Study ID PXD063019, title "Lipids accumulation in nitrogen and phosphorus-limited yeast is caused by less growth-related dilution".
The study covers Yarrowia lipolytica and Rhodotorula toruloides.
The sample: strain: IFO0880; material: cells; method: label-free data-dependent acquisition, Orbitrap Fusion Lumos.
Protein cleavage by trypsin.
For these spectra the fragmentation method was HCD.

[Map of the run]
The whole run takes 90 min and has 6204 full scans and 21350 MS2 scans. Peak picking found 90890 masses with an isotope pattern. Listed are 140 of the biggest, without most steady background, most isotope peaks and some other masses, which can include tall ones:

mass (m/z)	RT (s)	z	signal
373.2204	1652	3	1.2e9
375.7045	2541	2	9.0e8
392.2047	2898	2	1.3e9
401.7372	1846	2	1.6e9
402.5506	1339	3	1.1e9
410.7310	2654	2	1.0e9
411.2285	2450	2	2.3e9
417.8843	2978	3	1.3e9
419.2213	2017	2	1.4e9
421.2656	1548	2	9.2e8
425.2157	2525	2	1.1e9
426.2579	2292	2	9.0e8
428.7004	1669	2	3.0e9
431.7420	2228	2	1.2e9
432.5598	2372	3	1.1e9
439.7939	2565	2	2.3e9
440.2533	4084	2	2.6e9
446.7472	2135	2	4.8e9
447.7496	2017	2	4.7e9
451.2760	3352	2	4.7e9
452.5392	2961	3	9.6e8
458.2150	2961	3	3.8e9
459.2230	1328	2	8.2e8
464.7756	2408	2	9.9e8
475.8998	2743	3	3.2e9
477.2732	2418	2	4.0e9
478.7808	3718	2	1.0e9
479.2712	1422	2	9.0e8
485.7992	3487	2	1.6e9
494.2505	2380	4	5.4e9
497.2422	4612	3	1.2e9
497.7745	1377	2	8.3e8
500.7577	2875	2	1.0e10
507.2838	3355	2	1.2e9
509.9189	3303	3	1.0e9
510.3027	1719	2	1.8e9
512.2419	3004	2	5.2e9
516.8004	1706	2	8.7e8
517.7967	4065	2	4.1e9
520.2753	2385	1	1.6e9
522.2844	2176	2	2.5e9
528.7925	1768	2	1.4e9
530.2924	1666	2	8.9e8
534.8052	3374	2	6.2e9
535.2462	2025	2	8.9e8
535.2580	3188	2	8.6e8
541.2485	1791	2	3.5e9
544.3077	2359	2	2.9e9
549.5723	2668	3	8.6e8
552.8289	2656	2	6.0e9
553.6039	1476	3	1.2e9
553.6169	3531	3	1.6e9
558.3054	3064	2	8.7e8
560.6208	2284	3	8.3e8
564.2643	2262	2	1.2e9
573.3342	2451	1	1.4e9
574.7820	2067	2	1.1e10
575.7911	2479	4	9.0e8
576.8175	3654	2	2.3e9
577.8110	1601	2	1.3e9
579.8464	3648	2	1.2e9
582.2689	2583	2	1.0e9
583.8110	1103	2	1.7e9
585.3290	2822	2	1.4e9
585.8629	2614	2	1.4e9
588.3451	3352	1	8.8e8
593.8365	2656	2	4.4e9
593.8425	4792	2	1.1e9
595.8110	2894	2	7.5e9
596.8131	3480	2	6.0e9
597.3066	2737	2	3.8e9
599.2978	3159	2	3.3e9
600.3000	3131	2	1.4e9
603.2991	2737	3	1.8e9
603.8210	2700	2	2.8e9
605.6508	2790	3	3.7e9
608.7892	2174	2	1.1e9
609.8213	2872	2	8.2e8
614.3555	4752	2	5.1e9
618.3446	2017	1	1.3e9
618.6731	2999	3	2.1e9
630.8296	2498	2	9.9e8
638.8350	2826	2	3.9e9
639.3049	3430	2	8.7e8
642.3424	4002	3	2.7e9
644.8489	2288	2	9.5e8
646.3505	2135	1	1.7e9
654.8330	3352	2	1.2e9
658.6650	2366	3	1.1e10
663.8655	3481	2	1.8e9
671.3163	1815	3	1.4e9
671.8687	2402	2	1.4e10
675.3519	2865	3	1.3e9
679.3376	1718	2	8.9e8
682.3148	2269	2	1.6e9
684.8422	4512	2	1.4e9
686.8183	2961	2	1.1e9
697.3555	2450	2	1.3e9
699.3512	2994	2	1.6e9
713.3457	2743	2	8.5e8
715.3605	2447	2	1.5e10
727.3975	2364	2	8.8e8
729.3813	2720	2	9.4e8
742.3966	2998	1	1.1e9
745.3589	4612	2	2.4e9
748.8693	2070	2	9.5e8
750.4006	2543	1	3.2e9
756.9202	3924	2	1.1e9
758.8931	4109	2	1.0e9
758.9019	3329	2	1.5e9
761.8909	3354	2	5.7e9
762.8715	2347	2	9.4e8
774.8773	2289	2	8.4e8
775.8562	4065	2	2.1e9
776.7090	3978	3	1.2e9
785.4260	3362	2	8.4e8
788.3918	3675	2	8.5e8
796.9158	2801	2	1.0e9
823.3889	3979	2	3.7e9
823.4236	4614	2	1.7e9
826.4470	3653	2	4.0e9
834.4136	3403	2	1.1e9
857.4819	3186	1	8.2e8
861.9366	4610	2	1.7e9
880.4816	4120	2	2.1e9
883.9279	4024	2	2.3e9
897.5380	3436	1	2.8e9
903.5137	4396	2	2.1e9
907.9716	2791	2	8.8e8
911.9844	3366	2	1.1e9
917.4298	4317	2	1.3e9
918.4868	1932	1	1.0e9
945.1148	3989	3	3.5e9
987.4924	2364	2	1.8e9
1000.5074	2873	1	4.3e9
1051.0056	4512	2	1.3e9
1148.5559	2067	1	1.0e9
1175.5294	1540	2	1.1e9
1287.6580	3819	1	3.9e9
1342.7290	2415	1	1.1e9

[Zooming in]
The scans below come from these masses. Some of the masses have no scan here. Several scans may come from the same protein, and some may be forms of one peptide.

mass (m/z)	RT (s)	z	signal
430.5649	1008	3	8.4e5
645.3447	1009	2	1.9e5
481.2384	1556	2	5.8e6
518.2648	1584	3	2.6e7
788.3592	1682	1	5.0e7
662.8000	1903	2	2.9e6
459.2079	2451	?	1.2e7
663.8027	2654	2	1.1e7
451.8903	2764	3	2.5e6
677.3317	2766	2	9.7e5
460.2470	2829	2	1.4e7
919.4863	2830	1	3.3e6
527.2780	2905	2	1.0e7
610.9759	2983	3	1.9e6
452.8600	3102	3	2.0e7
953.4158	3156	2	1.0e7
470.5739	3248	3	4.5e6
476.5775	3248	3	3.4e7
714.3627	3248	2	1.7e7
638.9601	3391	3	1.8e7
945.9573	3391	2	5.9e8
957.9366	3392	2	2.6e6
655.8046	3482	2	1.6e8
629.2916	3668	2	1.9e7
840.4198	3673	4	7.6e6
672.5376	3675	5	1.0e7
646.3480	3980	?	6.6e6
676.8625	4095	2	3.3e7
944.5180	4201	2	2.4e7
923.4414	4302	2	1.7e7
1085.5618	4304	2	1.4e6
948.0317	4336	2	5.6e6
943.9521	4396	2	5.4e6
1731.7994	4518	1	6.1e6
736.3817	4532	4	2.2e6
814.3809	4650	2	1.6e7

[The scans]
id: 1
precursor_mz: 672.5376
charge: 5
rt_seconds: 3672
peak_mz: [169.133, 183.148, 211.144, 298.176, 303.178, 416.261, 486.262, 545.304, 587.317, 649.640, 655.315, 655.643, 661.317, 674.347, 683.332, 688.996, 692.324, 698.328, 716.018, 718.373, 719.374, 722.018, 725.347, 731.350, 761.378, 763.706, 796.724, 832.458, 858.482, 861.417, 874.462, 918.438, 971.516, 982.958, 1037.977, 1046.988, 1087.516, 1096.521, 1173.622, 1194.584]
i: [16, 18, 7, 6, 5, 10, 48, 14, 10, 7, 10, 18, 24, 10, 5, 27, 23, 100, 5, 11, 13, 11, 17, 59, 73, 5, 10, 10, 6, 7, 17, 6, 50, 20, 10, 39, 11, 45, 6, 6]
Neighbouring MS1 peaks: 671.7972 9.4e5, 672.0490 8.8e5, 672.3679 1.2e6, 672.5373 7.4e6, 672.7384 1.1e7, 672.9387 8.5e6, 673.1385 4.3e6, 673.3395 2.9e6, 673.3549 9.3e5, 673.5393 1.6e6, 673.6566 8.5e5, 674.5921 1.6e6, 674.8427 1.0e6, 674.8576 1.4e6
Peak labels: 303.178 = y2 +QR, 416.261 = y3 +L, 545.304 = y4 +E, 674.347 = y5 +E, 761.378 = y6 +S, 874.462 = y7 +I, 971.516 = y8 +P, 486.262 = y8^2, 861.417 = b15^2, 918.438 = b16^2 +N, 982.958 = b17^2 +E, 655.643 = b17^3, 1046.988 = b18^2 +Q, 698.328 = b18^3, 1096.521 = b19^2 +V, 731.350 = b19^3, 763.706 = b20^3 +P, 1194.584 = b21^2 +V, 796.724 = b21^3, 1037.977 = b18-18^2, 1087.516 = b19-18^2, 183.148 = int. LP-28, 211.144 = int. LP, 298.176 = int. PIS
Assignment: ETGRLPESYVSHDHLNEQVPVPISEELQR
Reliability: probable, 90%
Source protein: P-loop containing nucleoside triphosphate hydrolase protein (AAT19DRAFT_14574, A0A2T0A866)

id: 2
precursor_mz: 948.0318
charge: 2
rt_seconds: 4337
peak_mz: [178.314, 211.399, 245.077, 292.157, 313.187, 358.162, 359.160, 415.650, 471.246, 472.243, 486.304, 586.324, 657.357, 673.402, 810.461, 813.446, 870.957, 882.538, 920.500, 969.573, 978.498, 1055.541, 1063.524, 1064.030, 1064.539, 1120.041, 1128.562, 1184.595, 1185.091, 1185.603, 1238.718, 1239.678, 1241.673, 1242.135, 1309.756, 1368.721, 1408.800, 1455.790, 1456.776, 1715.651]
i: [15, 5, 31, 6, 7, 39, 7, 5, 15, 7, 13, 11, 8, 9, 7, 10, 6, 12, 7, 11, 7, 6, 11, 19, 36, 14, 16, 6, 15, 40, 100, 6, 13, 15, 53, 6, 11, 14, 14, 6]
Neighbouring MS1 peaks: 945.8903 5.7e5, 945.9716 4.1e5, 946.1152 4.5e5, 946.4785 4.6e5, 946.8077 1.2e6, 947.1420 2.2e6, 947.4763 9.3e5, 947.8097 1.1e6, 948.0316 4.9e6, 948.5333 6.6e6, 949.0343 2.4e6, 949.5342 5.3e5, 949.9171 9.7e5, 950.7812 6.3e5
Peak labels: 486.304 = y4, 882.538 = y8, 969.573 = y9 +S, 1238.718 = y12 +PTA, 1309.756 = y13 +A, 1408.800 = y14 +V, 586.324 = b6, 657.357 = b7 +A, 313.187 = int. LAQ
Assignment: SSLAQVAPTASPSLVPTLR
Reliability: probable, 90%
Source protein: Nicotinamide-nucleotide adenylyltransferase (FGENESH: predicted gene_12.325, A0A0K3CKY6)

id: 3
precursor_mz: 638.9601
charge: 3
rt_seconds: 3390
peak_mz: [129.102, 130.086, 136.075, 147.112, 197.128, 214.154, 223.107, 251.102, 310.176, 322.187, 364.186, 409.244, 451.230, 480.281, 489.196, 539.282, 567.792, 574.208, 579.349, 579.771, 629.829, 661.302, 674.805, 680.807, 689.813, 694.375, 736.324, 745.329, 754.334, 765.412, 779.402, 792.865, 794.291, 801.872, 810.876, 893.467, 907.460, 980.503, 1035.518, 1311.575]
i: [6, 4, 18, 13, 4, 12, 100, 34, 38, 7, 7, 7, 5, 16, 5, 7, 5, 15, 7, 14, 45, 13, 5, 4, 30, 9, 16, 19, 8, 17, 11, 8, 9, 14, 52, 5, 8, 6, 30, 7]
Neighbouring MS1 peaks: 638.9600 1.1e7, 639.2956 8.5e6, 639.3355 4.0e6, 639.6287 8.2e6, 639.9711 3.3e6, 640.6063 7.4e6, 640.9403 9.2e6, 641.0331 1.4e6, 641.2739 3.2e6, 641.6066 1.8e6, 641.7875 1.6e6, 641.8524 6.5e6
Peak labels: 147.112 = y1 +K, 310.176 = y2 +Y, 409.244 = y3 +V, 480.281 = y4 +A, 579.349 = y5 +V, 694.375 = y6 +D, 765.412 = y7 +A, 893.467 = y8 +Q, 980.503 = y9 +S, 539.282 = y10^2 +P, 251.102 = b2 +SY, 364.186 = b3 +I, 574.208 = b5 +E(al)G, 129.102 = y1-18, 130.086 = y1-17, 223.107 = a2, 136.075 = immonium Y
Assignment: SYIEGYTPSQADVAVYK, carrying an aluminium ion in place of three protons (+23.958 Da) at an undetermined site
Reliability: probable, 90%
Source protein: Elongation factor 1-beta (FGENESH: predicted gene_11.260, A0A0K3CLT6)

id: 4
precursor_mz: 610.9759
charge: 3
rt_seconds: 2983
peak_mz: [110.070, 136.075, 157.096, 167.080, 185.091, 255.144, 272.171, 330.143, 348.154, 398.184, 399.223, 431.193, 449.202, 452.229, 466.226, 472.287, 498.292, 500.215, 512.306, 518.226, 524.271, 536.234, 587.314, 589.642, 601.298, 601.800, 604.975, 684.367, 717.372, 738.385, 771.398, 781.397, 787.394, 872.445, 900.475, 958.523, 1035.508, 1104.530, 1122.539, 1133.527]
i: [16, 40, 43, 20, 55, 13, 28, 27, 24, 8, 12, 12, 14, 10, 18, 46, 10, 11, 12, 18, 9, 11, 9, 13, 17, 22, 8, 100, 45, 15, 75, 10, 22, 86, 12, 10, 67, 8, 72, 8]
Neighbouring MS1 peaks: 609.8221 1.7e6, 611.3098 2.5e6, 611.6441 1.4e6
Peak labels: 272.171 = y2 +PR, 787.394 = y7, 900.475 = y8 +L, 717.372 = y13^2, 524.271 = y14^3 +H, 398.184 = b3 +M(ox)LH, 466.226 = b8^2, 255.144 = y2-17, 589.642 = parent-64^3, 604.975 = parent-18^3, 110.070 = immonium H
Assignment: M(ox)LHPELGHLDESIAPR
Reliability: probable, 90%
Source protein: Ribosome assembly protein 1 (AAT19DRAFT_8556, A0A2T0AHK1)

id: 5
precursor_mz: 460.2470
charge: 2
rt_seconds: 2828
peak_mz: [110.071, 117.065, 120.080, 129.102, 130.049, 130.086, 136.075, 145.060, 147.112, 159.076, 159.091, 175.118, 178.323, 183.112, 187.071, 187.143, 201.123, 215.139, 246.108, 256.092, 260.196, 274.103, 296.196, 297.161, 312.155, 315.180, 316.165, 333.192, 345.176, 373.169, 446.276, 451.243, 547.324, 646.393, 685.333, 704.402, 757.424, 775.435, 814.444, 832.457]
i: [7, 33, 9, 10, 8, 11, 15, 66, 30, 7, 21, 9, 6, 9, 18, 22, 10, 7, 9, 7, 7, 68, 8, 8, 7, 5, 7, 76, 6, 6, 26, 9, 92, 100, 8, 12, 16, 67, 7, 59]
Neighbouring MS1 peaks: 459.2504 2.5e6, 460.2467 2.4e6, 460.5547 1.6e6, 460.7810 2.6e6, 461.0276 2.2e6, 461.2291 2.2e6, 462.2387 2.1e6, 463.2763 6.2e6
Peak labels: 147.112 = y1 +K, 333.192 = y2 +W, 446.276 = y3 +L, 547.324 = y4 +T, 646.393 = y5 +V, 775.435 = y6 +E, 832.457 = y7 +G, 145.060 = b2 +SG, 274.103 = b3 +E, 373.169 = b4 +V, 129.102 = y1-18, 130.086 = y1-17, 315.180 = y2-18, 316.165 = y2-17, 757.424 = y6-18, 814.444 = y7-18, 256.092 = b3-18, 117.065 = a2, 246.108 = a3, 345.176 = a4, 451.243 = parent-18^2, 159.076 = int. GE-28, 183.112 = int. VT-18, 187.071 = int. GE, 187.143 = int. TL-28, 201.123 = int. VT, 215.139 = int. TL, 159.091 = immonium W
Assignment: SGEVTLWK
Reliability: confident, 99%
Source protein: Transcription factor IIIC 90kDa subunit N-terminal domain-containing protein (AAT19DRAFT_8812, A0A2T0AIC3)

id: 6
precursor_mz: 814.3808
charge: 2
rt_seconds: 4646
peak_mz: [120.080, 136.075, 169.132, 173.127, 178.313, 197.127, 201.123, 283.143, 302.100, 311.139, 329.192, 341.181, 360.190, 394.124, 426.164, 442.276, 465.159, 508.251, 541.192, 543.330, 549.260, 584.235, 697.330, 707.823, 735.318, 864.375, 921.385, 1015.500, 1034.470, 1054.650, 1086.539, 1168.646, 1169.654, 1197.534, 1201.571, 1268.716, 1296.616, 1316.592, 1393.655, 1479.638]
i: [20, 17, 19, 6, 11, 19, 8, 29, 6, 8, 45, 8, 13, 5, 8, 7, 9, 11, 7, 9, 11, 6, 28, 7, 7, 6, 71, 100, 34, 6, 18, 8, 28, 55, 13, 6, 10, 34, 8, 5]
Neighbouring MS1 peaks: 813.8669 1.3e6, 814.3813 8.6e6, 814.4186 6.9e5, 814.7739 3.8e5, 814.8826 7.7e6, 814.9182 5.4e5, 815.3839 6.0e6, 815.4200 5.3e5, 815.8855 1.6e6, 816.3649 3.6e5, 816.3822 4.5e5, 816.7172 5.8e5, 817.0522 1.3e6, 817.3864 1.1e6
Peak labels: 549.260 = y4, 735.318 = y6 +AD, 864.375 = y7 +E, 921.385 = y8 +G, 1034.470 = y9 +L, 1197.534 = y10 +Y, 1296.616 = y11 +V, 1393.655 = y12 +P, 697.330 = y12^2, 360.190 = int. PVY, 120.080 = immonium F, 136.075 = immonium Y
Assignment: FSPVYLGEADWGMR
Reliability: confident, 99%
Source protein: Translation initiation factor eIF2B subunit beta (AAT19DRAFT_9064, A0A2T0AJ27)

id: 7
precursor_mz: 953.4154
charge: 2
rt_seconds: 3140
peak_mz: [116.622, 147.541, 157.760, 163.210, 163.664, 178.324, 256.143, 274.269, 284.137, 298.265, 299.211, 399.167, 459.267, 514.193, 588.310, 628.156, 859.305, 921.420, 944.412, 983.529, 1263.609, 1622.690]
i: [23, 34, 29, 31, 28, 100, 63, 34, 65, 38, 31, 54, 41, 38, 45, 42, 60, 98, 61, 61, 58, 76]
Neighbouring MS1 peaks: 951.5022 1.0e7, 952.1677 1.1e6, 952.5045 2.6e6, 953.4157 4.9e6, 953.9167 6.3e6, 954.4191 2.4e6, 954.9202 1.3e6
Peak labels: 459.267 = y4, 588.310 = y5 +E, 1263.609 = y11, 1622.690 = y14 +DDE, 284.137 = b2 +PW, 399.167 = b3 +D, 514.193 = b4 +D, 859.305 = b7 +ETD, 983.529 = y9-64, 256.143 = a2, 921.420 = parent-64^2, 944.412 = parent-18^2
Assignment: PWDDETDM(ox)AQLEANVR
Reliability: probable, 90%
Source protein: Elongation factor 1-beta (FGENESH: predicted gene_11.260, A0A0K3CLT6)

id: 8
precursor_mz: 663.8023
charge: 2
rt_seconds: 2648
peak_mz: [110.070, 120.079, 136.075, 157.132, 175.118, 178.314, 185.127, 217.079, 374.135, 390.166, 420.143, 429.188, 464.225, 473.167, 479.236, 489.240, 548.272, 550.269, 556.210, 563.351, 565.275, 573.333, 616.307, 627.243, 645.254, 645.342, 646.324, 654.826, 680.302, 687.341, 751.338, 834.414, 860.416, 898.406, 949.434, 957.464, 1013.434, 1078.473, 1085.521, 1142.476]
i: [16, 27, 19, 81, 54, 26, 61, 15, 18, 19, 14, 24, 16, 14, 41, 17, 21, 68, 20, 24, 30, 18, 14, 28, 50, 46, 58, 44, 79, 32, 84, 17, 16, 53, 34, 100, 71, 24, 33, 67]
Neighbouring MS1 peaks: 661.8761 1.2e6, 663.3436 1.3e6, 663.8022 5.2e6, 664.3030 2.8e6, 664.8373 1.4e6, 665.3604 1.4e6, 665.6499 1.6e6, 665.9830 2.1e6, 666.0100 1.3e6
Peak labels: 175.118 = y1 +R, 464.225 = y4 +M(ox)AA, 565.275 = y5 +T, 680.302 = y6 +D, 751.338 = y7 +A, 898.406 = y8 +F, 1013.434 = y9 +D, 1142.476 = y10 +E, 185.127 = b2 +AL, 616.307 = y6-64, 687.341 = y7-64, 834.414 = y8-64, 949.434 = y9-64, 1078.473 = y10-64, 157.132 = a2, 217.079 = int. DT, 120.079 = immonium F
Assignment: ALEDFADTM(ox)AAR
Reliability: confident, 99%
Source protein: Vps5 C terminal like-domain containing protein (AAT19DRAFT_11517, A0A2S9ZX07)

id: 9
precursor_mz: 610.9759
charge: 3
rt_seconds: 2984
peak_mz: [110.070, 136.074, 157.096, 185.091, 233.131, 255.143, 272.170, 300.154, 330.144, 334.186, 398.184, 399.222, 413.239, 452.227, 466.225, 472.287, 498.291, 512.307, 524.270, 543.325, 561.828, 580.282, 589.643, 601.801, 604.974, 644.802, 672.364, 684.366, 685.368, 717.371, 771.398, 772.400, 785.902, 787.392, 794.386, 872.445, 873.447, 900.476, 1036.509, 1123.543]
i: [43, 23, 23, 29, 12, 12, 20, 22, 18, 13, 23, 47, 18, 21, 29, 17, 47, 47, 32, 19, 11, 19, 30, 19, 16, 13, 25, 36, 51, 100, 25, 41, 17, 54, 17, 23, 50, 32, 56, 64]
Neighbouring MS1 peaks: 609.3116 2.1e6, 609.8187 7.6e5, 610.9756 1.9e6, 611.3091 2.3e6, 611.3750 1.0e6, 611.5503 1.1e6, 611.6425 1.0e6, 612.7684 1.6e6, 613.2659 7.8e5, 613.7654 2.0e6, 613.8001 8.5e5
Same precursor as scan 4 and at about the same time. Recurring here: scan 4's b3, b8^2, y2, y7, y8, y13^2 and y14^3.
Peak labels: 272.170 = y2 +PR, 543.325 = y5 +SIA, 672.364 = y6 +E, 787.392 = y7 +D, 900.476 = y8 +L, 717.371 = y13^2, 785.902 = y14^2 +H, 524.270 = y14^3, 398.184 = b3 +M(ox)LH, 794.386 = b7, 466.225 = b8^2 +H, 580.282 = b10^2 +LD, 644.802 = b11^2 +E, 255.143 = y2-17, 334.186 = b3-64, 233.131 = a2, 589.643 = parent-64^3, 604.974 = parent-18^3, 300.154 = int. ELG, 110.070 = immonium H
Assignment: M(ox)LHPELGHLDESIAPR
Reliability: confident, 99%
Source protein: Ribosome assembly protein 1 (AAT19DRAFT_8556, A0A2T0AHK1)

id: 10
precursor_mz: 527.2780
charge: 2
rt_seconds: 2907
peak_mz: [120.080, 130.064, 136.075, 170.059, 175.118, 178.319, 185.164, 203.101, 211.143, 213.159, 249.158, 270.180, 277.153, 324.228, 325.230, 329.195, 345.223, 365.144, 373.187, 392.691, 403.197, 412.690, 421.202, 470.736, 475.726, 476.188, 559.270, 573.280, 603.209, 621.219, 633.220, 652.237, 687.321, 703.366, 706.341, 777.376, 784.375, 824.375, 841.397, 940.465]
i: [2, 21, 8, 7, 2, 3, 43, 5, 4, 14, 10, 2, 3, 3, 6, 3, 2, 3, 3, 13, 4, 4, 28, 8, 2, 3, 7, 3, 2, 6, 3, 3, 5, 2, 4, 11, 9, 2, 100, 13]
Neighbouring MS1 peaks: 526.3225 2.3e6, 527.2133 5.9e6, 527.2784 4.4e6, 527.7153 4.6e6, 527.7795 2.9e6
Peak labels: 175.118 = y1 +R, 345.223 = y3 +GL, 573.280 = y4 +C(nem), 687.321 = y5 +N, 784.375 = y6 +P, 392.691 = y6^2, 841.397 = y7 +G, 421.202 = y7^2, 940.465 = y8 +V, 470.736 = y8^2, 213.159 = b2 +IV, 270.180 = b3 +G, 824.375 = y7-17, 412.690 = y7-17^2, 185.164 = a2
Assignment: IVGPNC(nem)GLR
Reliability: confident, 99%
Source protein: BY PROTMAP: gi|472580647|gb|EMS18431.1| aryl-alcohol dehydrogenase [Rhodosporidium toruloides NP11] gi|647397134|emb|CDR39928.1| RHTO0S04e12156g1_1 [Rhodosporidium toruloides] (FGENESH: predicted gene_8.479, A0A0K3CIH7)

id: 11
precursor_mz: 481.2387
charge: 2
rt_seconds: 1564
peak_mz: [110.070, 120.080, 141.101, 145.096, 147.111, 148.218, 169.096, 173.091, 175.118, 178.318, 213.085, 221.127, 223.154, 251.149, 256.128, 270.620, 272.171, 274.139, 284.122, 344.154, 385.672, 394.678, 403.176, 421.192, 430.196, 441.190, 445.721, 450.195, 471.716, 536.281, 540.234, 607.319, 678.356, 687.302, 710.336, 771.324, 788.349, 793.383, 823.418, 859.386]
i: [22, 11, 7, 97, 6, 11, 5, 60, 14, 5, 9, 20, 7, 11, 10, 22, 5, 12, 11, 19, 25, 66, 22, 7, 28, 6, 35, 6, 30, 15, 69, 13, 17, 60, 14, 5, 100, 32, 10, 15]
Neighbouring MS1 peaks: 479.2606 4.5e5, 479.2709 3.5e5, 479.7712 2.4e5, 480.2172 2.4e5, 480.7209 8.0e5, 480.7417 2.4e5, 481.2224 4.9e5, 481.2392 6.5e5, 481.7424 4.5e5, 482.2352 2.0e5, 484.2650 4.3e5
Peak labels: 175.118 = y1 +R, 272.171 = y2 +P, 536.281 = y4 +TY, 607.319 = y5 +A, 678.356 = y6 +A, 793.383 = y7 +D, 445.721 = y8^2 +P, 169.096 = b2 +AP, 284.122 = b3 +D, 141.101 = a2, 256.128 = a3
Assignment: APDAATYPR
Reliability: confident, 99%
Source protein: Elongation factor 1-beta (FGENESH: predicted gene_11.260, A0A0K3CLT6)

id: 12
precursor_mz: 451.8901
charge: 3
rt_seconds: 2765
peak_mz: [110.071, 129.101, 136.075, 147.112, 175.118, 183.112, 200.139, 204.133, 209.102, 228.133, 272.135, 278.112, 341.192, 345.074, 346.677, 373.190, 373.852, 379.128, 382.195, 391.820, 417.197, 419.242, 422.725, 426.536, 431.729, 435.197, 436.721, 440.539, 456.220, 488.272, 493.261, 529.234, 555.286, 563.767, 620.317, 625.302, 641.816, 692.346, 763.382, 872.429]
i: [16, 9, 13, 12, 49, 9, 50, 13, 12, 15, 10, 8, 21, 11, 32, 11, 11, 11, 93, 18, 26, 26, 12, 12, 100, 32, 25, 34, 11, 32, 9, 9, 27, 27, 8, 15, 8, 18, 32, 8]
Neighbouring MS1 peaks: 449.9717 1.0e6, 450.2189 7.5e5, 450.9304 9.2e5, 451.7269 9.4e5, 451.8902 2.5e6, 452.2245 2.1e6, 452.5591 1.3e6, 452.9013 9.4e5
Peak labels: 147.112 = y1 +K, 204.133 = y2 +G, 341.192 = y3 +H, 456.220 = y4 +D, 555.286 = y5 +V, 692.346 = y6 +H, 346.677 = y6^2, 763.382 = y7 +A, 382.195 = y7^2, 431.729 = y8^2 +V, 488.272 = y9^2 +I, 563.767 = y10^2 +C(triox), 228.133 = b2 +NL, 379.128 = b3 +C(triox), 129.101 = y1-18, 373.190 = y7-18^2, 422.725 = y8-18^2, 200.139 = a2, 209.102 = int. AH, 110.071 = immonium H
Assignment: NLC(triox)IVAHVDHGK
Reliability: probable, 90%
Source protein: Ribosome assembly protein 1 (AAT19DRAFT_8556, A0A2T0AHK1)

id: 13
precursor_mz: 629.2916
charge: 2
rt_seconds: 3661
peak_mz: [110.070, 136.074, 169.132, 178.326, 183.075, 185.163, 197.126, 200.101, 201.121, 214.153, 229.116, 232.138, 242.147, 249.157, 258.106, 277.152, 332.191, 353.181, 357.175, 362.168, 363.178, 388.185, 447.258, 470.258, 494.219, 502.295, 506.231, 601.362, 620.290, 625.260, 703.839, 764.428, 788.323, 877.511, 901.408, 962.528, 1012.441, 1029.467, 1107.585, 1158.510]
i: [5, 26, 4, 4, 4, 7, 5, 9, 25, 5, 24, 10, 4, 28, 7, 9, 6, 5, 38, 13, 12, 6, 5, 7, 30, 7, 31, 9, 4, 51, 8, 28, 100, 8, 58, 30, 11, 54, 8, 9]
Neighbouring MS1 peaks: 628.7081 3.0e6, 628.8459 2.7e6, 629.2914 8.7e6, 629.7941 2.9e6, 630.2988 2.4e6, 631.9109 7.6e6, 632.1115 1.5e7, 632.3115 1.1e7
Peak labels: 232.138 = y2 +GR, 363.178 = y3 +M, 494.219 = y4 +M, 625.260 = y5 +M, 788.323 = y6 +Y, 901.408 = y7 +L, 1029.467 = y8 +Q, 1158.510 = y9 +E, 229.116 = b2 +VE, 357.175 = b3 +Q, 470.258 = b4 +L, 1012.441 = y8-17, 201.121 = a2, 620.290 = parent-18^2, 214.153 = int. QL-28, 242.147 = int. QL, 249.157 = int. LY-28, 258.106 = int. EQ, 277.152 = int. LY, 136.074 = immonium Y
Assignment: VEQLYMMMGR
Reliability: confident, 99%
Source protein: Ribosome assembly protein 1 (AAT19DRAFT_8556, A0A2T0AHK1)

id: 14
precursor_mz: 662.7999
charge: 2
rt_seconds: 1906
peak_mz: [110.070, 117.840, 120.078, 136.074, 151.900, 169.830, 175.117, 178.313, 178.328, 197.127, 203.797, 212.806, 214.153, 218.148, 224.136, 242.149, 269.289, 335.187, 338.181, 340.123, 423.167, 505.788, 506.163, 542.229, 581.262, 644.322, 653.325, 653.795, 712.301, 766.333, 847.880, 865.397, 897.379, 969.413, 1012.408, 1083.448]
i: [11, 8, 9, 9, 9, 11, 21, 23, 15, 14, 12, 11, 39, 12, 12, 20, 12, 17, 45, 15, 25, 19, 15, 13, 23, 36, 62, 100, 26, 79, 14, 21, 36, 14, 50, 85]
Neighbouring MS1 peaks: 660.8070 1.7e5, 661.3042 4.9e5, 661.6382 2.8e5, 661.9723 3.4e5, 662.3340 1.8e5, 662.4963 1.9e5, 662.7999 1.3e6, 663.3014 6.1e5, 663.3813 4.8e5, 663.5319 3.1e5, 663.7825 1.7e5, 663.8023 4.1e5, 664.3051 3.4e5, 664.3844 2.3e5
Peak labels: 175.117 = y1 +R, 338.181 = y2 +Y, 581.262 = y4 +QD, 712.301 = y5 +M, 897.379 = y7 +GQ, 1012.408 = y8 +D, 1083.448 = y9 +A, 542.229 = y9^2, 242.149 = b2 +QL, 224.136 = b2-18, 969.413 = b9-18, 214.153 = a2, 653.795 = parent-18^2, 136.074 = immonium Y
Assignment: QLADGQMQDYR
Reliability: confident, 99%
Source protein: RNA binding protein Jsn1 (Rt10032_c08g3678, A0A511KH11)

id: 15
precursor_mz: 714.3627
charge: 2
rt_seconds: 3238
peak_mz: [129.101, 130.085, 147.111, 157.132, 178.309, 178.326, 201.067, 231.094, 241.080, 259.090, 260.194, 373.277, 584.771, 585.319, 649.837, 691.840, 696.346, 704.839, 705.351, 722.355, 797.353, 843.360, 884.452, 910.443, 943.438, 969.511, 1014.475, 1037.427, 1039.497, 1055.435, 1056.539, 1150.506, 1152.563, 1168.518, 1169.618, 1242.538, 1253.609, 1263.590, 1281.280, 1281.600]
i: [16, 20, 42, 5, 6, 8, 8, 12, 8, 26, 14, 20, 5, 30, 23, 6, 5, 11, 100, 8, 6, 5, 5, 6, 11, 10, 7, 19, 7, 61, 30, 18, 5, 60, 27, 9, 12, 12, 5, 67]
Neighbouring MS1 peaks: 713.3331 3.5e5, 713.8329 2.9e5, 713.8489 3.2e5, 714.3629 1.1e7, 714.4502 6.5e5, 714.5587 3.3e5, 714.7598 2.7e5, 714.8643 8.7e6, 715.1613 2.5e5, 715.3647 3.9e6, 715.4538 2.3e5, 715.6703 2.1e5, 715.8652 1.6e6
Peak labels: 147.111 = y1 +K, 260.194 = y2 +I, 373.277 = y3 +L, 969.511 = y7, 1056.539 = y8 +S, 1169.618 = y9 +L, 585.319 = y9^2, 649.837 = y10^2 +E, 259.090 = b2 +EE, 843.360 = b6, 1055.435 = b8 +PD, 1168.518 = b9 +L, 1281.600 = b10 +I, 129.101 = y1-18, 130.085 = y1-17, 241.080 = b2-18, 1037.427 = b8-18, 1150.506 = b9-18, 1263.590 = b10-18, 231.094 = a2, 1253.609 = a10, 705.351 = parent-18^2
Assignment: EELSC(nem)RPDLIK
Reliability: confident, 99%
Source protein: BY PROTMAP: gi|472586288|gb|EMS23816.1| glycogen synthase kinase 3 beta [Rhodosporidium toruloides NP11] (FGENESH: predicted gene_12.171, A0A0K3CNT7)

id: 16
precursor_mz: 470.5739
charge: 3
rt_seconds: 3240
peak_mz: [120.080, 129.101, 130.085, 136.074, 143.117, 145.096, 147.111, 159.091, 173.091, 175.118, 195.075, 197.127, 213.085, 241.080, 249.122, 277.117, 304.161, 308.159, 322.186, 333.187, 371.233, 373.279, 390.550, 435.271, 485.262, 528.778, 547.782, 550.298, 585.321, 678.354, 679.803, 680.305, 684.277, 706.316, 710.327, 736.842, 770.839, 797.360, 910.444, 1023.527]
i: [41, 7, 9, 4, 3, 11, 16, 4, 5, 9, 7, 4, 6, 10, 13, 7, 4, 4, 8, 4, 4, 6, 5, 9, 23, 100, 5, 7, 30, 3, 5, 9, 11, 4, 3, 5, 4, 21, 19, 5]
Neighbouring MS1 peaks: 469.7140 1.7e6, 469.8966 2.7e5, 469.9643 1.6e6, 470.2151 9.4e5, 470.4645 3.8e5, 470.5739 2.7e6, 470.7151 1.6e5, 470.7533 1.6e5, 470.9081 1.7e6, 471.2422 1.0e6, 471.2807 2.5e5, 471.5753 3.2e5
Peak labels: 147.111 = y1 +K, 373.279 = y3 +LI, 371.233 = y6^2 +RPD, 485.262 = y7^2 +C(nem), 528.778 = y8^2 +S, 585.321 = y9^2 +L, 390.550 = y9^3, 241.080 = b2 +EE(-h2o), 129.101 = y1-18, 130.085 = y1-17, 213.085 = a2
Assignment: EE(-h2o)LSC(nem)RPDLIK
Reliability: possible, 45%
Lower-ranked matches: E(-h2o)ELSC(nem)RPDLIK [possible, 45%]
The site of the modification is ambiguous.
Source protein: BY PROTMAP: gi|472586288|gb|EMS23816.1| glycogen synthase kinase 3 beta [Rhodosporidium toruloides NP11] (FGENESH: predicted gene_12.171, A0A0K3CNT7)

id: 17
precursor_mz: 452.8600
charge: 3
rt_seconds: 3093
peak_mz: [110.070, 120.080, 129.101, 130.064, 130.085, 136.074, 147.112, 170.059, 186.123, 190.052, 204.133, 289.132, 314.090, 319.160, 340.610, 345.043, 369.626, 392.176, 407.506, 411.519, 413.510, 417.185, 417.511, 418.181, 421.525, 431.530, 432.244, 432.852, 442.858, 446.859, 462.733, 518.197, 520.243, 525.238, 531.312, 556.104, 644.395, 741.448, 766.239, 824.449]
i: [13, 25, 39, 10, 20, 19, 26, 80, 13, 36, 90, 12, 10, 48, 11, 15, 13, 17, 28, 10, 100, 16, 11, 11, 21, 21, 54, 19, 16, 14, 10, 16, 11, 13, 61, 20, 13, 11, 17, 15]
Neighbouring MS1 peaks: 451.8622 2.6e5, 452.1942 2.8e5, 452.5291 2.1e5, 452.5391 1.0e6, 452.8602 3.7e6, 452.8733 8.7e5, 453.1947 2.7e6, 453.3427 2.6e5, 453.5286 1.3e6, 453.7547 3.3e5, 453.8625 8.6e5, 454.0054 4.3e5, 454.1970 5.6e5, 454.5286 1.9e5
Peak labels: none
Assignment: no peptide assigned

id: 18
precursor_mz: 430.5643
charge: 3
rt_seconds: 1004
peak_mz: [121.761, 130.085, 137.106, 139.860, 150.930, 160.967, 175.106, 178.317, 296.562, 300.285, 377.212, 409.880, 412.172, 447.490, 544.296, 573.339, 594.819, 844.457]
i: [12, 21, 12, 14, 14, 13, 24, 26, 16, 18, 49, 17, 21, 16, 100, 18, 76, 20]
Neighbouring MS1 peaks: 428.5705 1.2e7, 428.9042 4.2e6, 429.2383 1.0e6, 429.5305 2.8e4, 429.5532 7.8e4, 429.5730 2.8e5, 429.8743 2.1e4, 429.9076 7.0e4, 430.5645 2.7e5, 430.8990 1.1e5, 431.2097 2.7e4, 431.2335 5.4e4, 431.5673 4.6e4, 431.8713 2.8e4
Peak labels: 377.212 = y3 +TTR, 573.339 = y5 +PV, 844.457 = y8 +PSS, 544.296 = y10^2 +SR, 594.819 = y11^2 +T, 175.106 = a2
Assignment: TTSRPSSPVTTR
Reliability: probable, 90%
Source protein: 1-phosphatidylinositol-3-phosphate 5-kinase (FGENESH: predicted gene_5.344, A0A0K3CDF7)

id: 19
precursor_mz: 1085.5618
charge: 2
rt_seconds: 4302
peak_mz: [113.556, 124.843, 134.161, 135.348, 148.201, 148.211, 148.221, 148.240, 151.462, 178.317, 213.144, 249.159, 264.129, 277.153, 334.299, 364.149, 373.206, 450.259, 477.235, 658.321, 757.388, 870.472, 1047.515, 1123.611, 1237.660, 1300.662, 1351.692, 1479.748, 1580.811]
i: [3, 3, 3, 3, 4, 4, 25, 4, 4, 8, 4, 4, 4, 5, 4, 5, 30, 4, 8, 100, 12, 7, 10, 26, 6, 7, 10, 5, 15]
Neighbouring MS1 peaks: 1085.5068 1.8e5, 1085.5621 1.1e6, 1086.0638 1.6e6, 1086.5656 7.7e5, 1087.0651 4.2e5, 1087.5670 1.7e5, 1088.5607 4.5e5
Peak labels: 373.206 = y3 +PEK, 658.321 = y6 +PGM, 757.388 = y7 +V, 870.472 = y8 +I, 1123.611 = y11 +PGV, 1237.660 = y12 +N, 1351.692 = y13 +N, 1479.748 = y14 +Q, 1580.811 = y15 +T, 277.153 = b2 +LY, 477.235 = b4 +EA, 1047.515 = b9, 1300.662 = b12 +PGV, 249.159 = a2, 364.149 = int. YEA
Assignment: LYEALTQNNPGVIVPGMPEK
Reliability: confident, 99%
Source protein: Vps5 C terminal like-domain containing protein (AAT19DRAFT_11517, A0A2S9ZX07)

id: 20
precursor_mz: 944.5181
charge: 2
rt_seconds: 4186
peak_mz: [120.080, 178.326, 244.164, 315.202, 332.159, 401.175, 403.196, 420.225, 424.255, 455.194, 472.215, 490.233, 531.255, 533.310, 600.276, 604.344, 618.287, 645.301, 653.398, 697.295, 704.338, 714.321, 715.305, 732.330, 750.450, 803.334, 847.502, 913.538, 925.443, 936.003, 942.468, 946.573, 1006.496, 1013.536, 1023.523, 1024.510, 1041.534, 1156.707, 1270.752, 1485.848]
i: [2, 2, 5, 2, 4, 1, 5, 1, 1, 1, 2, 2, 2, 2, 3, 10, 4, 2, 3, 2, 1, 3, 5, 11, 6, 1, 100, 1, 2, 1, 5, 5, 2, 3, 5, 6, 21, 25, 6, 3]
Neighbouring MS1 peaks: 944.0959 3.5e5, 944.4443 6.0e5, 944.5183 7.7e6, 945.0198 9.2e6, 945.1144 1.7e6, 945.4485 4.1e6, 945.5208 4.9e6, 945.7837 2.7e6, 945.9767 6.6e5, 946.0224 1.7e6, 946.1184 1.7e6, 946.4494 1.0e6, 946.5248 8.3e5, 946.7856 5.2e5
Peak labels: 244.164 = y2 +PK, 315.202 = y3 +A, 653.398 = y6 +PQL, 750.450 = y7 +P, 847.502 = y8 +P, 946.573 = y9 +V, 1156.707 = y11 +PL, 1270.752 = y12 +N, 1485.848 = y14 +SQ, 332.159 = b3 +SPF, 403.196 = b4 +A, 490.233 = b5 +S, 618.287 = b6 +Q, 732.330 = b7 +N, 942.468 = b9 +PL, 1041.534 = b10 +V, 472.215 = b5-18, 600.276 = b6-18, 714.321 = b7-18, 715.305 = b7-17, 925.443 = b9-17, 1023.523 = b10-18, 1024.510 = b10-17, 704.338 = a7, 1013.536 = a10, 936.003 = parent-17^2, 401.175 = int. ASQN, 420.225 = int. PPPQ, 424.255 = int. NPLV, 531.255 = int. PFASQ, 533.310 = int. PPPQL, 604.344 = int. PPPQLA, 645.301 = int. PFASQN, 120.080 = immonium F
Assignment: SPFASQNPLVPPPQLAPK
Reliability: confident, 99%
Source protein: a variant or close relative of RNA binding protein Jsn1 (Rt10032_c08g3678, A0A511KH11)

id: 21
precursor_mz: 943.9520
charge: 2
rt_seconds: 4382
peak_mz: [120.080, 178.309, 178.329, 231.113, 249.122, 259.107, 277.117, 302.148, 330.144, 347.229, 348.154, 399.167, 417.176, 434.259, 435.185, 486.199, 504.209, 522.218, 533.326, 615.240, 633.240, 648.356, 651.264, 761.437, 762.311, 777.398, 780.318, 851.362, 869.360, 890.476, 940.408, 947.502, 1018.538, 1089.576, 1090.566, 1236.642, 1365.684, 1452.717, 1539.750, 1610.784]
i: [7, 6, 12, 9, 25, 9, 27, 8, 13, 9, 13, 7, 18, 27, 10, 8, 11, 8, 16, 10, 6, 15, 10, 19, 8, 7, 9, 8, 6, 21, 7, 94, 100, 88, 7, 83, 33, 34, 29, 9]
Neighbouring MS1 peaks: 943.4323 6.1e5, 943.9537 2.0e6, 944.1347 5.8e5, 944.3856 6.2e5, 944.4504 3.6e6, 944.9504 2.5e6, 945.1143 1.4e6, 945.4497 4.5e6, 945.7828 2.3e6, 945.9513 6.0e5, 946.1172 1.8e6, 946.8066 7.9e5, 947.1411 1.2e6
Peak labels: 347.229 = y3 +SLK, 434.259 = y4 +S, 533.326 = y5 +V, 648.356 = y6 +D, 761.437 = y7 +L, 890.476 = y8 +E, 947.502 = y9 +G, 1018.538 = y10 +A, 1089.576 = y11 +A, 1236.642 = y12 +F, 1365.684 = y13 +E, 1452.717 = y14 +S, 1539.750 = y15 +S, 1610.784 = y16 +A, 277.117 = b2 +EF, 348.154 = b3 +A, 435.185 = b4 +S, 522.218 = b5 +S, 651.264 = b6 +E, 869.360 = b8 +FA, 940.408 = b9 +A, 259.107 = b2-18, 330.144 = b3-18, 417.176 = b4-18, 504.209 = b5-18, 780.318 = b7-18, 851.362 = b8-18, 249.122 = a2, 120.080 = immonium F
Assignment: EFASSEFAAGELDVSSLK
Reliability: confident, 99%
Source protein: Ribosome assembly protein 1 (AAT19DRAFT_8556, A0A2T0AHK1)

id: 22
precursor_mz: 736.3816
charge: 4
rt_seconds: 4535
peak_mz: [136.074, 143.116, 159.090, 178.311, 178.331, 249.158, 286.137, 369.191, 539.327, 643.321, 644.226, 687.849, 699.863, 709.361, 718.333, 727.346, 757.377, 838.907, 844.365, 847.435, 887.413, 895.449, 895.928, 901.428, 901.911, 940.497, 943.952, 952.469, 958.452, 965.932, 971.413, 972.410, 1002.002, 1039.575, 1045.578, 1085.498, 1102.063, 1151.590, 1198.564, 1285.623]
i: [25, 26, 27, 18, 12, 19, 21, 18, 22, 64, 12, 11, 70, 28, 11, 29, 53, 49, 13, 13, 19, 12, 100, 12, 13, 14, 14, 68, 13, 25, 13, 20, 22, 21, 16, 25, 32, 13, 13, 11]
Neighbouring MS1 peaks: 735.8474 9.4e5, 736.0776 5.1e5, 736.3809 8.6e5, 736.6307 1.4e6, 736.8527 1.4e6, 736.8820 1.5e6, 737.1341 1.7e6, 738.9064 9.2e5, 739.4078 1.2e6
Peak labels: 1285.623 = y10, 643.321 = y10^2, 699.863 = y11^2 +L, 757.377 = y12^2 +D, 838.907 = y13^2 +Y, 895.928 = y14^2 +N, 952.469 = y15^2 +I, 1002.002 = y16^2 +V, 1102.063 = y18^2 +SL, 1151.590 = y19^2 +V, 286.137 = b3 +GID, 940.497 = b9, 1039.575 = b10 +V, 887.413 = y14-17^2, 943.952 = y15-17^2, 143.116 = a2, 136.074 = immonium Y
Assignment: GIDVQQVSLVINYDLPSNRENYIHR
Reliability: probable, 90%
Source protein: RNA helicase (RHTO0S_07e08218g, A0A061B629)

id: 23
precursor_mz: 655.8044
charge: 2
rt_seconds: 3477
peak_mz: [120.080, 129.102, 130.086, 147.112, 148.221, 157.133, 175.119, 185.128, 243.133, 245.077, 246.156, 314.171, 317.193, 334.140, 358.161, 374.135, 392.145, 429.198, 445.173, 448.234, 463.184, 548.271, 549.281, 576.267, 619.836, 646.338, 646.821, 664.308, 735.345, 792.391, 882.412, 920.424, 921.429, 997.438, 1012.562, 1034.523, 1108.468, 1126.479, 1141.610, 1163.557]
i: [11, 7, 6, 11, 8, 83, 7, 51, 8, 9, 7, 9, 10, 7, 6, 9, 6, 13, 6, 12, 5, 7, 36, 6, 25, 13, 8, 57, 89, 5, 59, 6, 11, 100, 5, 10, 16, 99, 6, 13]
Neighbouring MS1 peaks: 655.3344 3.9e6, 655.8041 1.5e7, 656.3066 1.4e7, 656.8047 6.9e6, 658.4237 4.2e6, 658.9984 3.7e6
Against scan 8, this peptide measures about 16.00 Da lighter. Recurring here: that scan's b2 and y1. Moved by the same mass: that scan's y4 to 448.234, y5 to 549.281, y6 to 664.308, y7 to 735.345, y8 to 882.412.
Peak labels: 175.119 = y1 +R, 246.156 = y2 +A, 317.193 = y3 +A, 448.234 = y4 +M, 549.281 = y5 +T, 664.308 = y6 +D, 735.345 = y7 +A, 882.412 = y8 +F, 997.438 = y9 +D, 1126.479 = y10 +E, 185.128 = b2 +AL, 314.171 = b3 +E, 429.198 = b4 +D, 576.267 = b5 +F, 1108.468 = y10-18, 157.133 = a2, 548.271 = a5, 243.133 = int. LE, 245.077 = int. ED, 334.140 = int. DFA, 358.161 = int. LED, 374.135 = int. EDF-18, 392.145 = int. EDF, 463.184 = int. EDFA, 120.080 = immonium F
Assignment: ALEDFADTMAAR
Reliability: confident, 99%
Source protein: Vps5 C terminal like-domain containing protein (AAT19DRAFT_11517, A0A2S9ZX07)

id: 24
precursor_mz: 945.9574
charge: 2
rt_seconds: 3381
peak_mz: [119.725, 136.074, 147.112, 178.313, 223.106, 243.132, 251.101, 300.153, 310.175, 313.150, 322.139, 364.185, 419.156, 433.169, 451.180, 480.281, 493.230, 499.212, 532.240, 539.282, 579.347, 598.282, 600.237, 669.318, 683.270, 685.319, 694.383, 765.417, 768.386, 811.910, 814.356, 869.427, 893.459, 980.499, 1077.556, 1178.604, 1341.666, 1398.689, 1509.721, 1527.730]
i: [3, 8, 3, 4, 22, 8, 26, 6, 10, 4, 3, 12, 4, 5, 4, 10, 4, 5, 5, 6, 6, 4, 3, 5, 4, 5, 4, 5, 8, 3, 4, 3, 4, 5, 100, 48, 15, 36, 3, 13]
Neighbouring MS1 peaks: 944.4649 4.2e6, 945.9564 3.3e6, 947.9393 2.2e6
Relative to scan 3, the neutral mass is about 23.96 Da lighter. The peaks in common include scan 3's y2, y4, y5, y6, y7, y8, y9 and y10^2.
Peak labels: 147.112 = y1 +K, 310.175 = y2 +Y, 480.281 = y4 +AV, 579.347 = y5 +V, 694.383 = y6 +D, 765.417 = y7 +A, 893.459 = y8 +Q, 980.499 = y9 +S, 1077.556 = y10 +P, 539.282 = y10^2, 1178.604 = y11 +T, 1341.666 = y12 +Y, 1398.689 = y13 +G, 1527.730 = y14 +E, 251.101 = b2 +SY, 364.185 = b3 +I, 493.230 = b4 +E, 814.356 = b7 +GYT, 1509.721 = y14-18, 811.910 = y15-18^2, 532.240 = b5-18, 223.106 = a2, 243.132 = int. IE, 300.153 = int. IEG, 313.150 = int. PSQ, 322.139 = int. GYT, 451.180 = int. EGYT, 499.212 = int. PSQAD, 598.282 = int. PSQADV, 136.074 = immonium Y
Assignment: SYIEGYTPSQADVAVYK
Reliability: confident, 99%
Source protein: Elongation factor 1-beta (FGENESH: predicted gene_11.260, A0A0K3CLT6)

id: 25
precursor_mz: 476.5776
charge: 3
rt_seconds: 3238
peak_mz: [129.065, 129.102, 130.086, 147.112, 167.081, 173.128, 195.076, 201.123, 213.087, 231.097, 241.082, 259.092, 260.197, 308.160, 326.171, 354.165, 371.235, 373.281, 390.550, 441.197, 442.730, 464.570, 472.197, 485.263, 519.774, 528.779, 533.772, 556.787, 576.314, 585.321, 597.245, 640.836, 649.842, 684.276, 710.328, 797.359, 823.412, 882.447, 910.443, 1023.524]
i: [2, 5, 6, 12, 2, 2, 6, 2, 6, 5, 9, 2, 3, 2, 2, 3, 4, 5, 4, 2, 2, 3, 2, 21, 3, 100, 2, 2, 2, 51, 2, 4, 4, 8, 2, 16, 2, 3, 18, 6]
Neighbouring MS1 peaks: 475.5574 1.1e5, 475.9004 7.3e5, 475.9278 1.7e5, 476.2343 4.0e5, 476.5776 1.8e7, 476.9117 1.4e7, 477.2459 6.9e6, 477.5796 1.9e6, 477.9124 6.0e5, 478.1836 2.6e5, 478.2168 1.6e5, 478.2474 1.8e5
The same neutral mass as scan 15, at another charge and at about the same time. The peaks in common include that scan's b2, y1, y2, y3, y9^2 and y10^2.
Peak labels: 147.112 = y1 +K, 260.197 = y2 +I, 373.281 = y3 +L, 371.235 = y6^2 +RPD, 485.263 = y7^2 +C(nem), 528.779 = y8^2 +S, 585.321 = y9^2 +L, 390.550 = y9^3, 649.842 = y10^2 +E, 259.092 = b2 +EE, 129.102 = y1-18, 130.086 = y1-17, 519.774 = y8-18^2, 576.314 = y9-18^2, 640.836 = y10-18^2, 241.082 = b2-18, 354.165 = b3-18, 441.197 = b4-18, 231.097 = a2, 173.128 = int. LS-28, 201.123 = int. LS, 213.087 = int. PD, 326.171 = int. PDL, 472.197 = int. SC(nem)R, 597.245 = int. C(nem)RPD
Assignment: EELSC(nem)RPDLIK
Reliability: confident, 99%
Source protein: BY PROTMAP: gi|472586288|gb|EMS23816.1| glycogen synthase kinase 3 beta [Rhodosporidium toruloides NP11] (FGENESH: predicted gene_12.171, A0A0K3CNT7)

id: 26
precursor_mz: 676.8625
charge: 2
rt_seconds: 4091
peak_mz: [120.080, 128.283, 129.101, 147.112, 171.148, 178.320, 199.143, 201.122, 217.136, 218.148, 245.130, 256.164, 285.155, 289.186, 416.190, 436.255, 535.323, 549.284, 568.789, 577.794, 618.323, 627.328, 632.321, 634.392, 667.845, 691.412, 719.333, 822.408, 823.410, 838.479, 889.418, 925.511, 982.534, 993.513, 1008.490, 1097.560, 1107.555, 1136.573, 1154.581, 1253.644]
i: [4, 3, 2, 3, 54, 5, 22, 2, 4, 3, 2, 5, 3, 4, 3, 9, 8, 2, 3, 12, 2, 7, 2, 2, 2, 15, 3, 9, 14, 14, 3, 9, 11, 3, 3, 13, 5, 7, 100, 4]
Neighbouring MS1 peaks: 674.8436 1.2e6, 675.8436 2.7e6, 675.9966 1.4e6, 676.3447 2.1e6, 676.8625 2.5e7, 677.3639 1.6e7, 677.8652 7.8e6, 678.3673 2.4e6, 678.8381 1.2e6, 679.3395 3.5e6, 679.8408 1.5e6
Peak labels: 147.112 = y1 +K, 218.148 = y2 +A, 289.186 = y3 +A, 436.255 = y4 +F, 535.323 = y5 +V, 634.392 = y6 +V, 691.412 = y7 +G, 838.479 = y8 +F, 925.511 = y9 +S, 982.534 = y10 +G, 1097.560 = y11 +N(deam), 549.284 = y11^2, 1154.581 = y12 +G, 577.794 = y12^2, 1253.644 = y13 +V, 627.328 = y13^2, 199.143 = b2 +VV, 256.164 = b3 +G, 719.333 = b8, 129.101 = y1-18, 201.122 = y2-17, 1136.573 = y12-18, 568.789 = y12-18^2, 618.323 = y13-18^2, 171.148 = a2, 120.080 = immonium F
Assignment: VVGN(deam)GSFGVVFAAK
Reliability: confident, 99%
Source protein: BY PROTMAP: gi|472586288|gb|EMS23816.1| glycogen synthase kinase 3 beta [Rhodosporidium toruloides NP11] (FGENESH: predicted gene_12.171, A0A0K3CNT7)

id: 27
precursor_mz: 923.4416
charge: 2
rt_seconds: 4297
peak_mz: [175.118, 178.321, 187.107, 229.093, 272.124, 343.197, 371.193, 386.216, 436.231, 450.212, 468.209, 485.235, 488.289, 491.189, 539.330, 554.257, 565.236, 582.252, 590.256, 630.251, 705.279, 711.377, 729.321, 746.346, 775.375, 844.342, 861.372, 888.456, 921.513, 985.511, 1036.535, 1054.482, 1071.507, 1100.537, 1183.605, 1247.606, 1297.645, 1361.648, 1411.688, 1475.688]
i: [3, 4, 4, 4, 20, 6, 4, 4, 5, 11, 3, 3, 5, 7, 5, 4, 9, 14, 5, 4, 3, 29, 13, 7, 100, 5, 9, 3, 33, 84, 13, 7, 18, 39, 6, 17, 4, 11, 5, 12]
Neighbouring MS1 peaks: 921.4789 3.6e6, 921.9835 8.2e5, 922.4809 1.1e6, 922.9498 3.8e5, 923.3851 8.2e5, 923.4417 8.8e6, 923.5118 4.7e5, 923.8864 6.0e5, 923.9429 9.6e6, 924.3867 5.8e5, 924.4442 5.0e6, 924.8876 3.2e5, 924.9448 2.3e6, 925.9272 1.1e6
Peak labels: 175.118 = y1 +R, 450.212 = y3 +QM(ox), 565.236 = y4 +D, 775.375 = y6 +PL, 888.456 = y7 +I, 985.511 = y8 +P, 1100.537 = y9 +D, 1247.606 = y10 +F, 1361.648 = y11 +N, 1475.688 = y12 +N, 272.124 = b3 +GVD, 371.193 = b4 +V, 485.235 = b5 +N, 746.346 = b7 +NF, 861.372 = b8 +D, 1071.507 = b10 +PI, 386.216 = y3-64, 711.377 = y6-64, 921.513 = y8-64, 1036.535 = y9-64, 1183.605 = y10-64, 1297.645 = y11-64, 1411.688 = y12-64, 468.209 = b5-17, 582.252 = b6-17, 729.321 = b7-17, 844.342 = b8-17, 1054.482 = b10-17, 343.197 = a4, 229.093 = int. NN, 491.189 = int. NNFD
Assignment: GVDVNNFDPIPLDQM(ox)R
Reliability: confident, 99%
Source protein: BY PROTMAP: gi|472586288|gb|EMS23816.1| glycogen synthase kinase 3 beta [Rhodosporidium toruloides NP11] (FGENESH: predicted gene_12.171, A0A0K3CNT7)

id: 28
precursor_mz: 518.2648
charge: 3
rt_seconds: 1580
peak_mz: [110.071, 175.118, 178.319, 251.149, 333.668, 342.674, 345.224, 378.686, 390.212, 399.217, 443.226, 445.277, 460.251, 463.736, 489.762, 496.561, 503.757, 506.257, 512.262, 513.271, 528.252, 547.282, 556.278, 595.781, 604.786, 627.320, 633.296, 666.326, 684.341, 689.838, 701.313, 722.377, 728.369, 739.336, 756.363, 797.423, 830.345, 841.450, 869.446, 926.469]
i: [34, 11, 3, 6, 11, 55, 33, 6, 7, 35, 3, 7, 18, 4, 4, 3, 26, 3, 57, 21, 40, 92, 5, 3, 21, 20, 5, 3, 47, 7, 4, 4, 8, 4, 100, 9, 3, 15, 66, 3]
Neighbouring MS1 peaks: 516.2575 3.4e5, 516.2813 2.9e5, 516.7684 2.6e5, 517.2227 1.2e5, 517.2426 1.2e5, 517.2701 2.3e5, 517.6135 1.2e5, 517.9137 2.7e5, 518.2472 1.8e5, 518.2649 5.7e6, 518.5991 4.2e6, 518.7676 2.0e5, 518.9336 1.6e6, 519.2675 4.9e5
Peak labels: none
Assignment: unassigned

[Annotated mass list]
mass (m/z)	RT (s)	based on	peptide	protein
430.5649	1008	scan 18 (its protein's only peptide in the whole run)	TTSRPSSPVTTR	1-phosphatidylinositol-3-phosphate 5-kinase (A0A0K3CDF7) (rests on one peptide)
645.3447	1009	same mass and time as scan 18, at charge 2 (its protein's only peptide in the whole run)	TTSRPSSPVTTR	1-phosphatidylinositol-3-phosphate 5-kinase (A0A0K3CDF7) (rests on one peptide)
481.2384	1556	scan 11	APDAATYPR	Elongation factor 1-beta (A0A0K3CLT6)
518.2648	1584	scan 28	unassigned	-
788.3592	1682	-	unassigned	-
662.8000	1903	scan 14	QLADGQMQDYR	RNA binding protein Jsn1 (A0A511KH11)
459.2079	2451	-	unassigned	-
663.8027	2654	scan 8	ALEDFADTM(ox)AAR	Vps5 C terminal like-domain containing protein (A0A2S9ZX07)
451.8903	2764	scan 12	NLC(triox)IVAHVDHGK	Ribosome assembly protein 1 (A0A2T0AHK1)
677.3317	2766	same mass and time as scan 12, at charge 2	NLC(triox)IVAHVDHGK	Ribosome assembly protein 1 (A0A2T0AHK1)
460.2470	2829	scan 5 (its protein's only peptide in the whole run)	SGEVTLWK	Transcription factor IIIC 90kDa subunit N-terminal domain-containing protein (A0A2T0AIC3) (rests on one peptide)
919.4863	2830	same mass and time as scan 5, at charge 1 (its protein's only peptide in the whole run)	SGEVTLWK	Transcription factor IIIC 90kDa subunit N-terminal domain-containing protein (A0A2T0AIC3) (rests on one peptide)
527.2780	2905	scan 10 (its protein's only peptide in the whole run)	IVGPNC(nem)GLR	BY PROTMAP: gi|472580647|gb|EMS18431.1| aryl-alcohol dehydrogenase [Rhodosporidium toruloides NP11] gi|647397134|emb|CDR39928.1| RHTO0S04e12156g1_1 [Rhodosporidium toruloides] (A0A0K3CIH7) (rests on one peptide)
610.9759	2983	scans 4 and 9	M(ox)LHPELGHLDESIAPR	Ribosome assembly protein 1 (A0A2T0AHK1)
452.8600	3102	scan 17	unassigned	-
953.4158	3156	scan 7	PWDDETDM(ox)AQLEANVR	Elongation factor 1-beta (A0A0K3CLT6)
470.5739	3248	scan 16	EE(-h2o)LSC(nem)RPDLIK (site uncertain)	BY PROTMAP: gi|472586288|gb|EMS23816.1| glycogen synthase kinase 3 beta [Rhodosporidium toruloides NP11] (A0A0K3CNT7)
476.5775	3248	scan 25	EELSC(nem)RPDLIK	BY PROTMAP: gi|472586288|gb|EMS23816.1| glycogen synthase kinase 3 beta [Rhodosporidium toruloides NP11] (A0A0K3CNT7)
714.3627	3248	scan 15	EELSC(nem)RPDLIK	BY PROTMAP: gi|472586288|gb|EMS23816.1| glycogen synthase kinase 3 beta [Rhodosporidium toruloides NP11] (A0A0K3CNT7)
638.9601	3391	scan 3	SYIEGYTPSQADVAVYK with an aluminium ion in place of three protons (+23.958 Da) (unlocalised)	Elongation factor 1-beta (A0A0K3CLT6)
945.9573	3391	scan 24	SYIEGYTPSQADVAVYK	Elongation factor 1-beta (A0A0K3CLT6)
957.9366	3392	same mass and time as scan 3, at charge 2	SYIEGYTPSQADVAVYK + an aluminium ion in place of three protons (+23.958 Da) (site open)	Elongation factor 1-beta (A0A0K3CLT6)
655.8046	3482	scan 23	ALEDFADTMAAR	Vps5 C terminal like-domain containing protein (A0A2S9ZX07)
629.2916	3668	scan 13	VEQLYMMMGR	Ribosome assembly protein 1 (A0A2T0AHK1)
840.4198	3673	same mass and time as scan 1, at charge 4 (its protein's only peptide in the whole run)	ETGRLPESYVSHDHLNEQVPVPISEELQR	P-loop containing nucleoside triphosphate hydrolase protein (A0A2T0A866) (rests on one peptide)
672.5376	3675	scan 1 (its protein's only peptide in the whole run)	ETGRLPESYVSHDHLNEQVPVPISEELQR	P-loop containing nucleoside triphosphate hydrolase protein (A0A2T0A866) (rests on one peptide)
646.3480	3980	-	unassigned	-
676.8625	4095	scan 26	VVGN(deam)GSFGVVFAAK	BY PROTMAP: gi|472586288|gb|EMS23816.1| glycogen synthase kinase 3 beta [Rhodosporidium toruloides NP11] (A0A0K3CNT7)
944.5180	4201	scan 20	SPFASQNPLVPPPQLAPK	a variant or close relative of RNA binding protein Jsn1 (A0A511KH11)
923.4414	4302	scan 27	GVDVNNFDPIPLDQM(ox)R	BY PROTMAP: gi|472586288|gb|EMS23816.1| glycogen synthase kinase 3 beta [Rhodosporidium toruloides NP11] (A0A0K3CNT7)
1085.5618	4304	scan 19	LYEALTQNNPGVIVPGMPEK	Vps5 C terminal like-domain containing protein (A0A2S9ZX07)
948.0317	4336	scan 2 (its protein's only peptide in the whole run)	SSLAQVAPTASPSLVPTLR	Nicotinamide-nucleotide adenylyltransferase (A0A0K3CKY6) (rests on one peptide)
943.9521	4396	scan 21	EFASSEFAAGELDVSSLK	Ribosome assembly protein 1 (A0A2T0AHK1)
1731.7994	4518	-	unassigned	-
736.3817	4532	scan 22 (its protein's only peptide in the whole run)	GIDVQQVSLVINYDLPSNRENYIHR	RNA helicase (A0A061B629) (rests on one peptide)
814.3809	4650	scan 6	FSPVYLGEADWGMR	Translation initiation factor eIF2B subunit beta (A0A2T0AJ27)

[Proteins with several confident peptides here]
- Scans 3, 7, 11 and 24: 3 peptides of Elongation factor 1-beta (FGENESH: predicted gene_11.260, A0A0K3CLT6). These scans cover residues 23-39, 44-52 and 147-162 of its 222 residues.
- Scans 4, 9, 12, 13 and 21: 4 peptides of Ribosome assembly protein 1 (AAT19DRAFT_8556, A0A2T0AHK1). These scans cover residues 15-26, 395-410, 556-565 and 882-899 of its 1134 residues.
- Scans 8, 19 and 23: 2 peptides of Vps5 C terminal like-domain containing protein (AAT19DRAFT_11517, A0A2S9ZX07). These scans cover residues 590-609 and 880-891 of its 1025 residues.
- Scans 14 and 20: 2 peptides of RNA binding protein Jsn1 (Rt10032_c08g3678, A0A511KH11) or of its close relatives.
- Scans 15, 16, 25, 26 and 27: 3 peptides of BY PROTMAP: gi|472586288|gb|EMS23816.1| glycogen synthase kinase 3 beta [Rhodosporidium toruloides NP11] (FGENESH: predicted gene_12.171, A0A0K3CNT7). These scans cover residues 166-179, 480-490 and 505-520 of its 524 residues.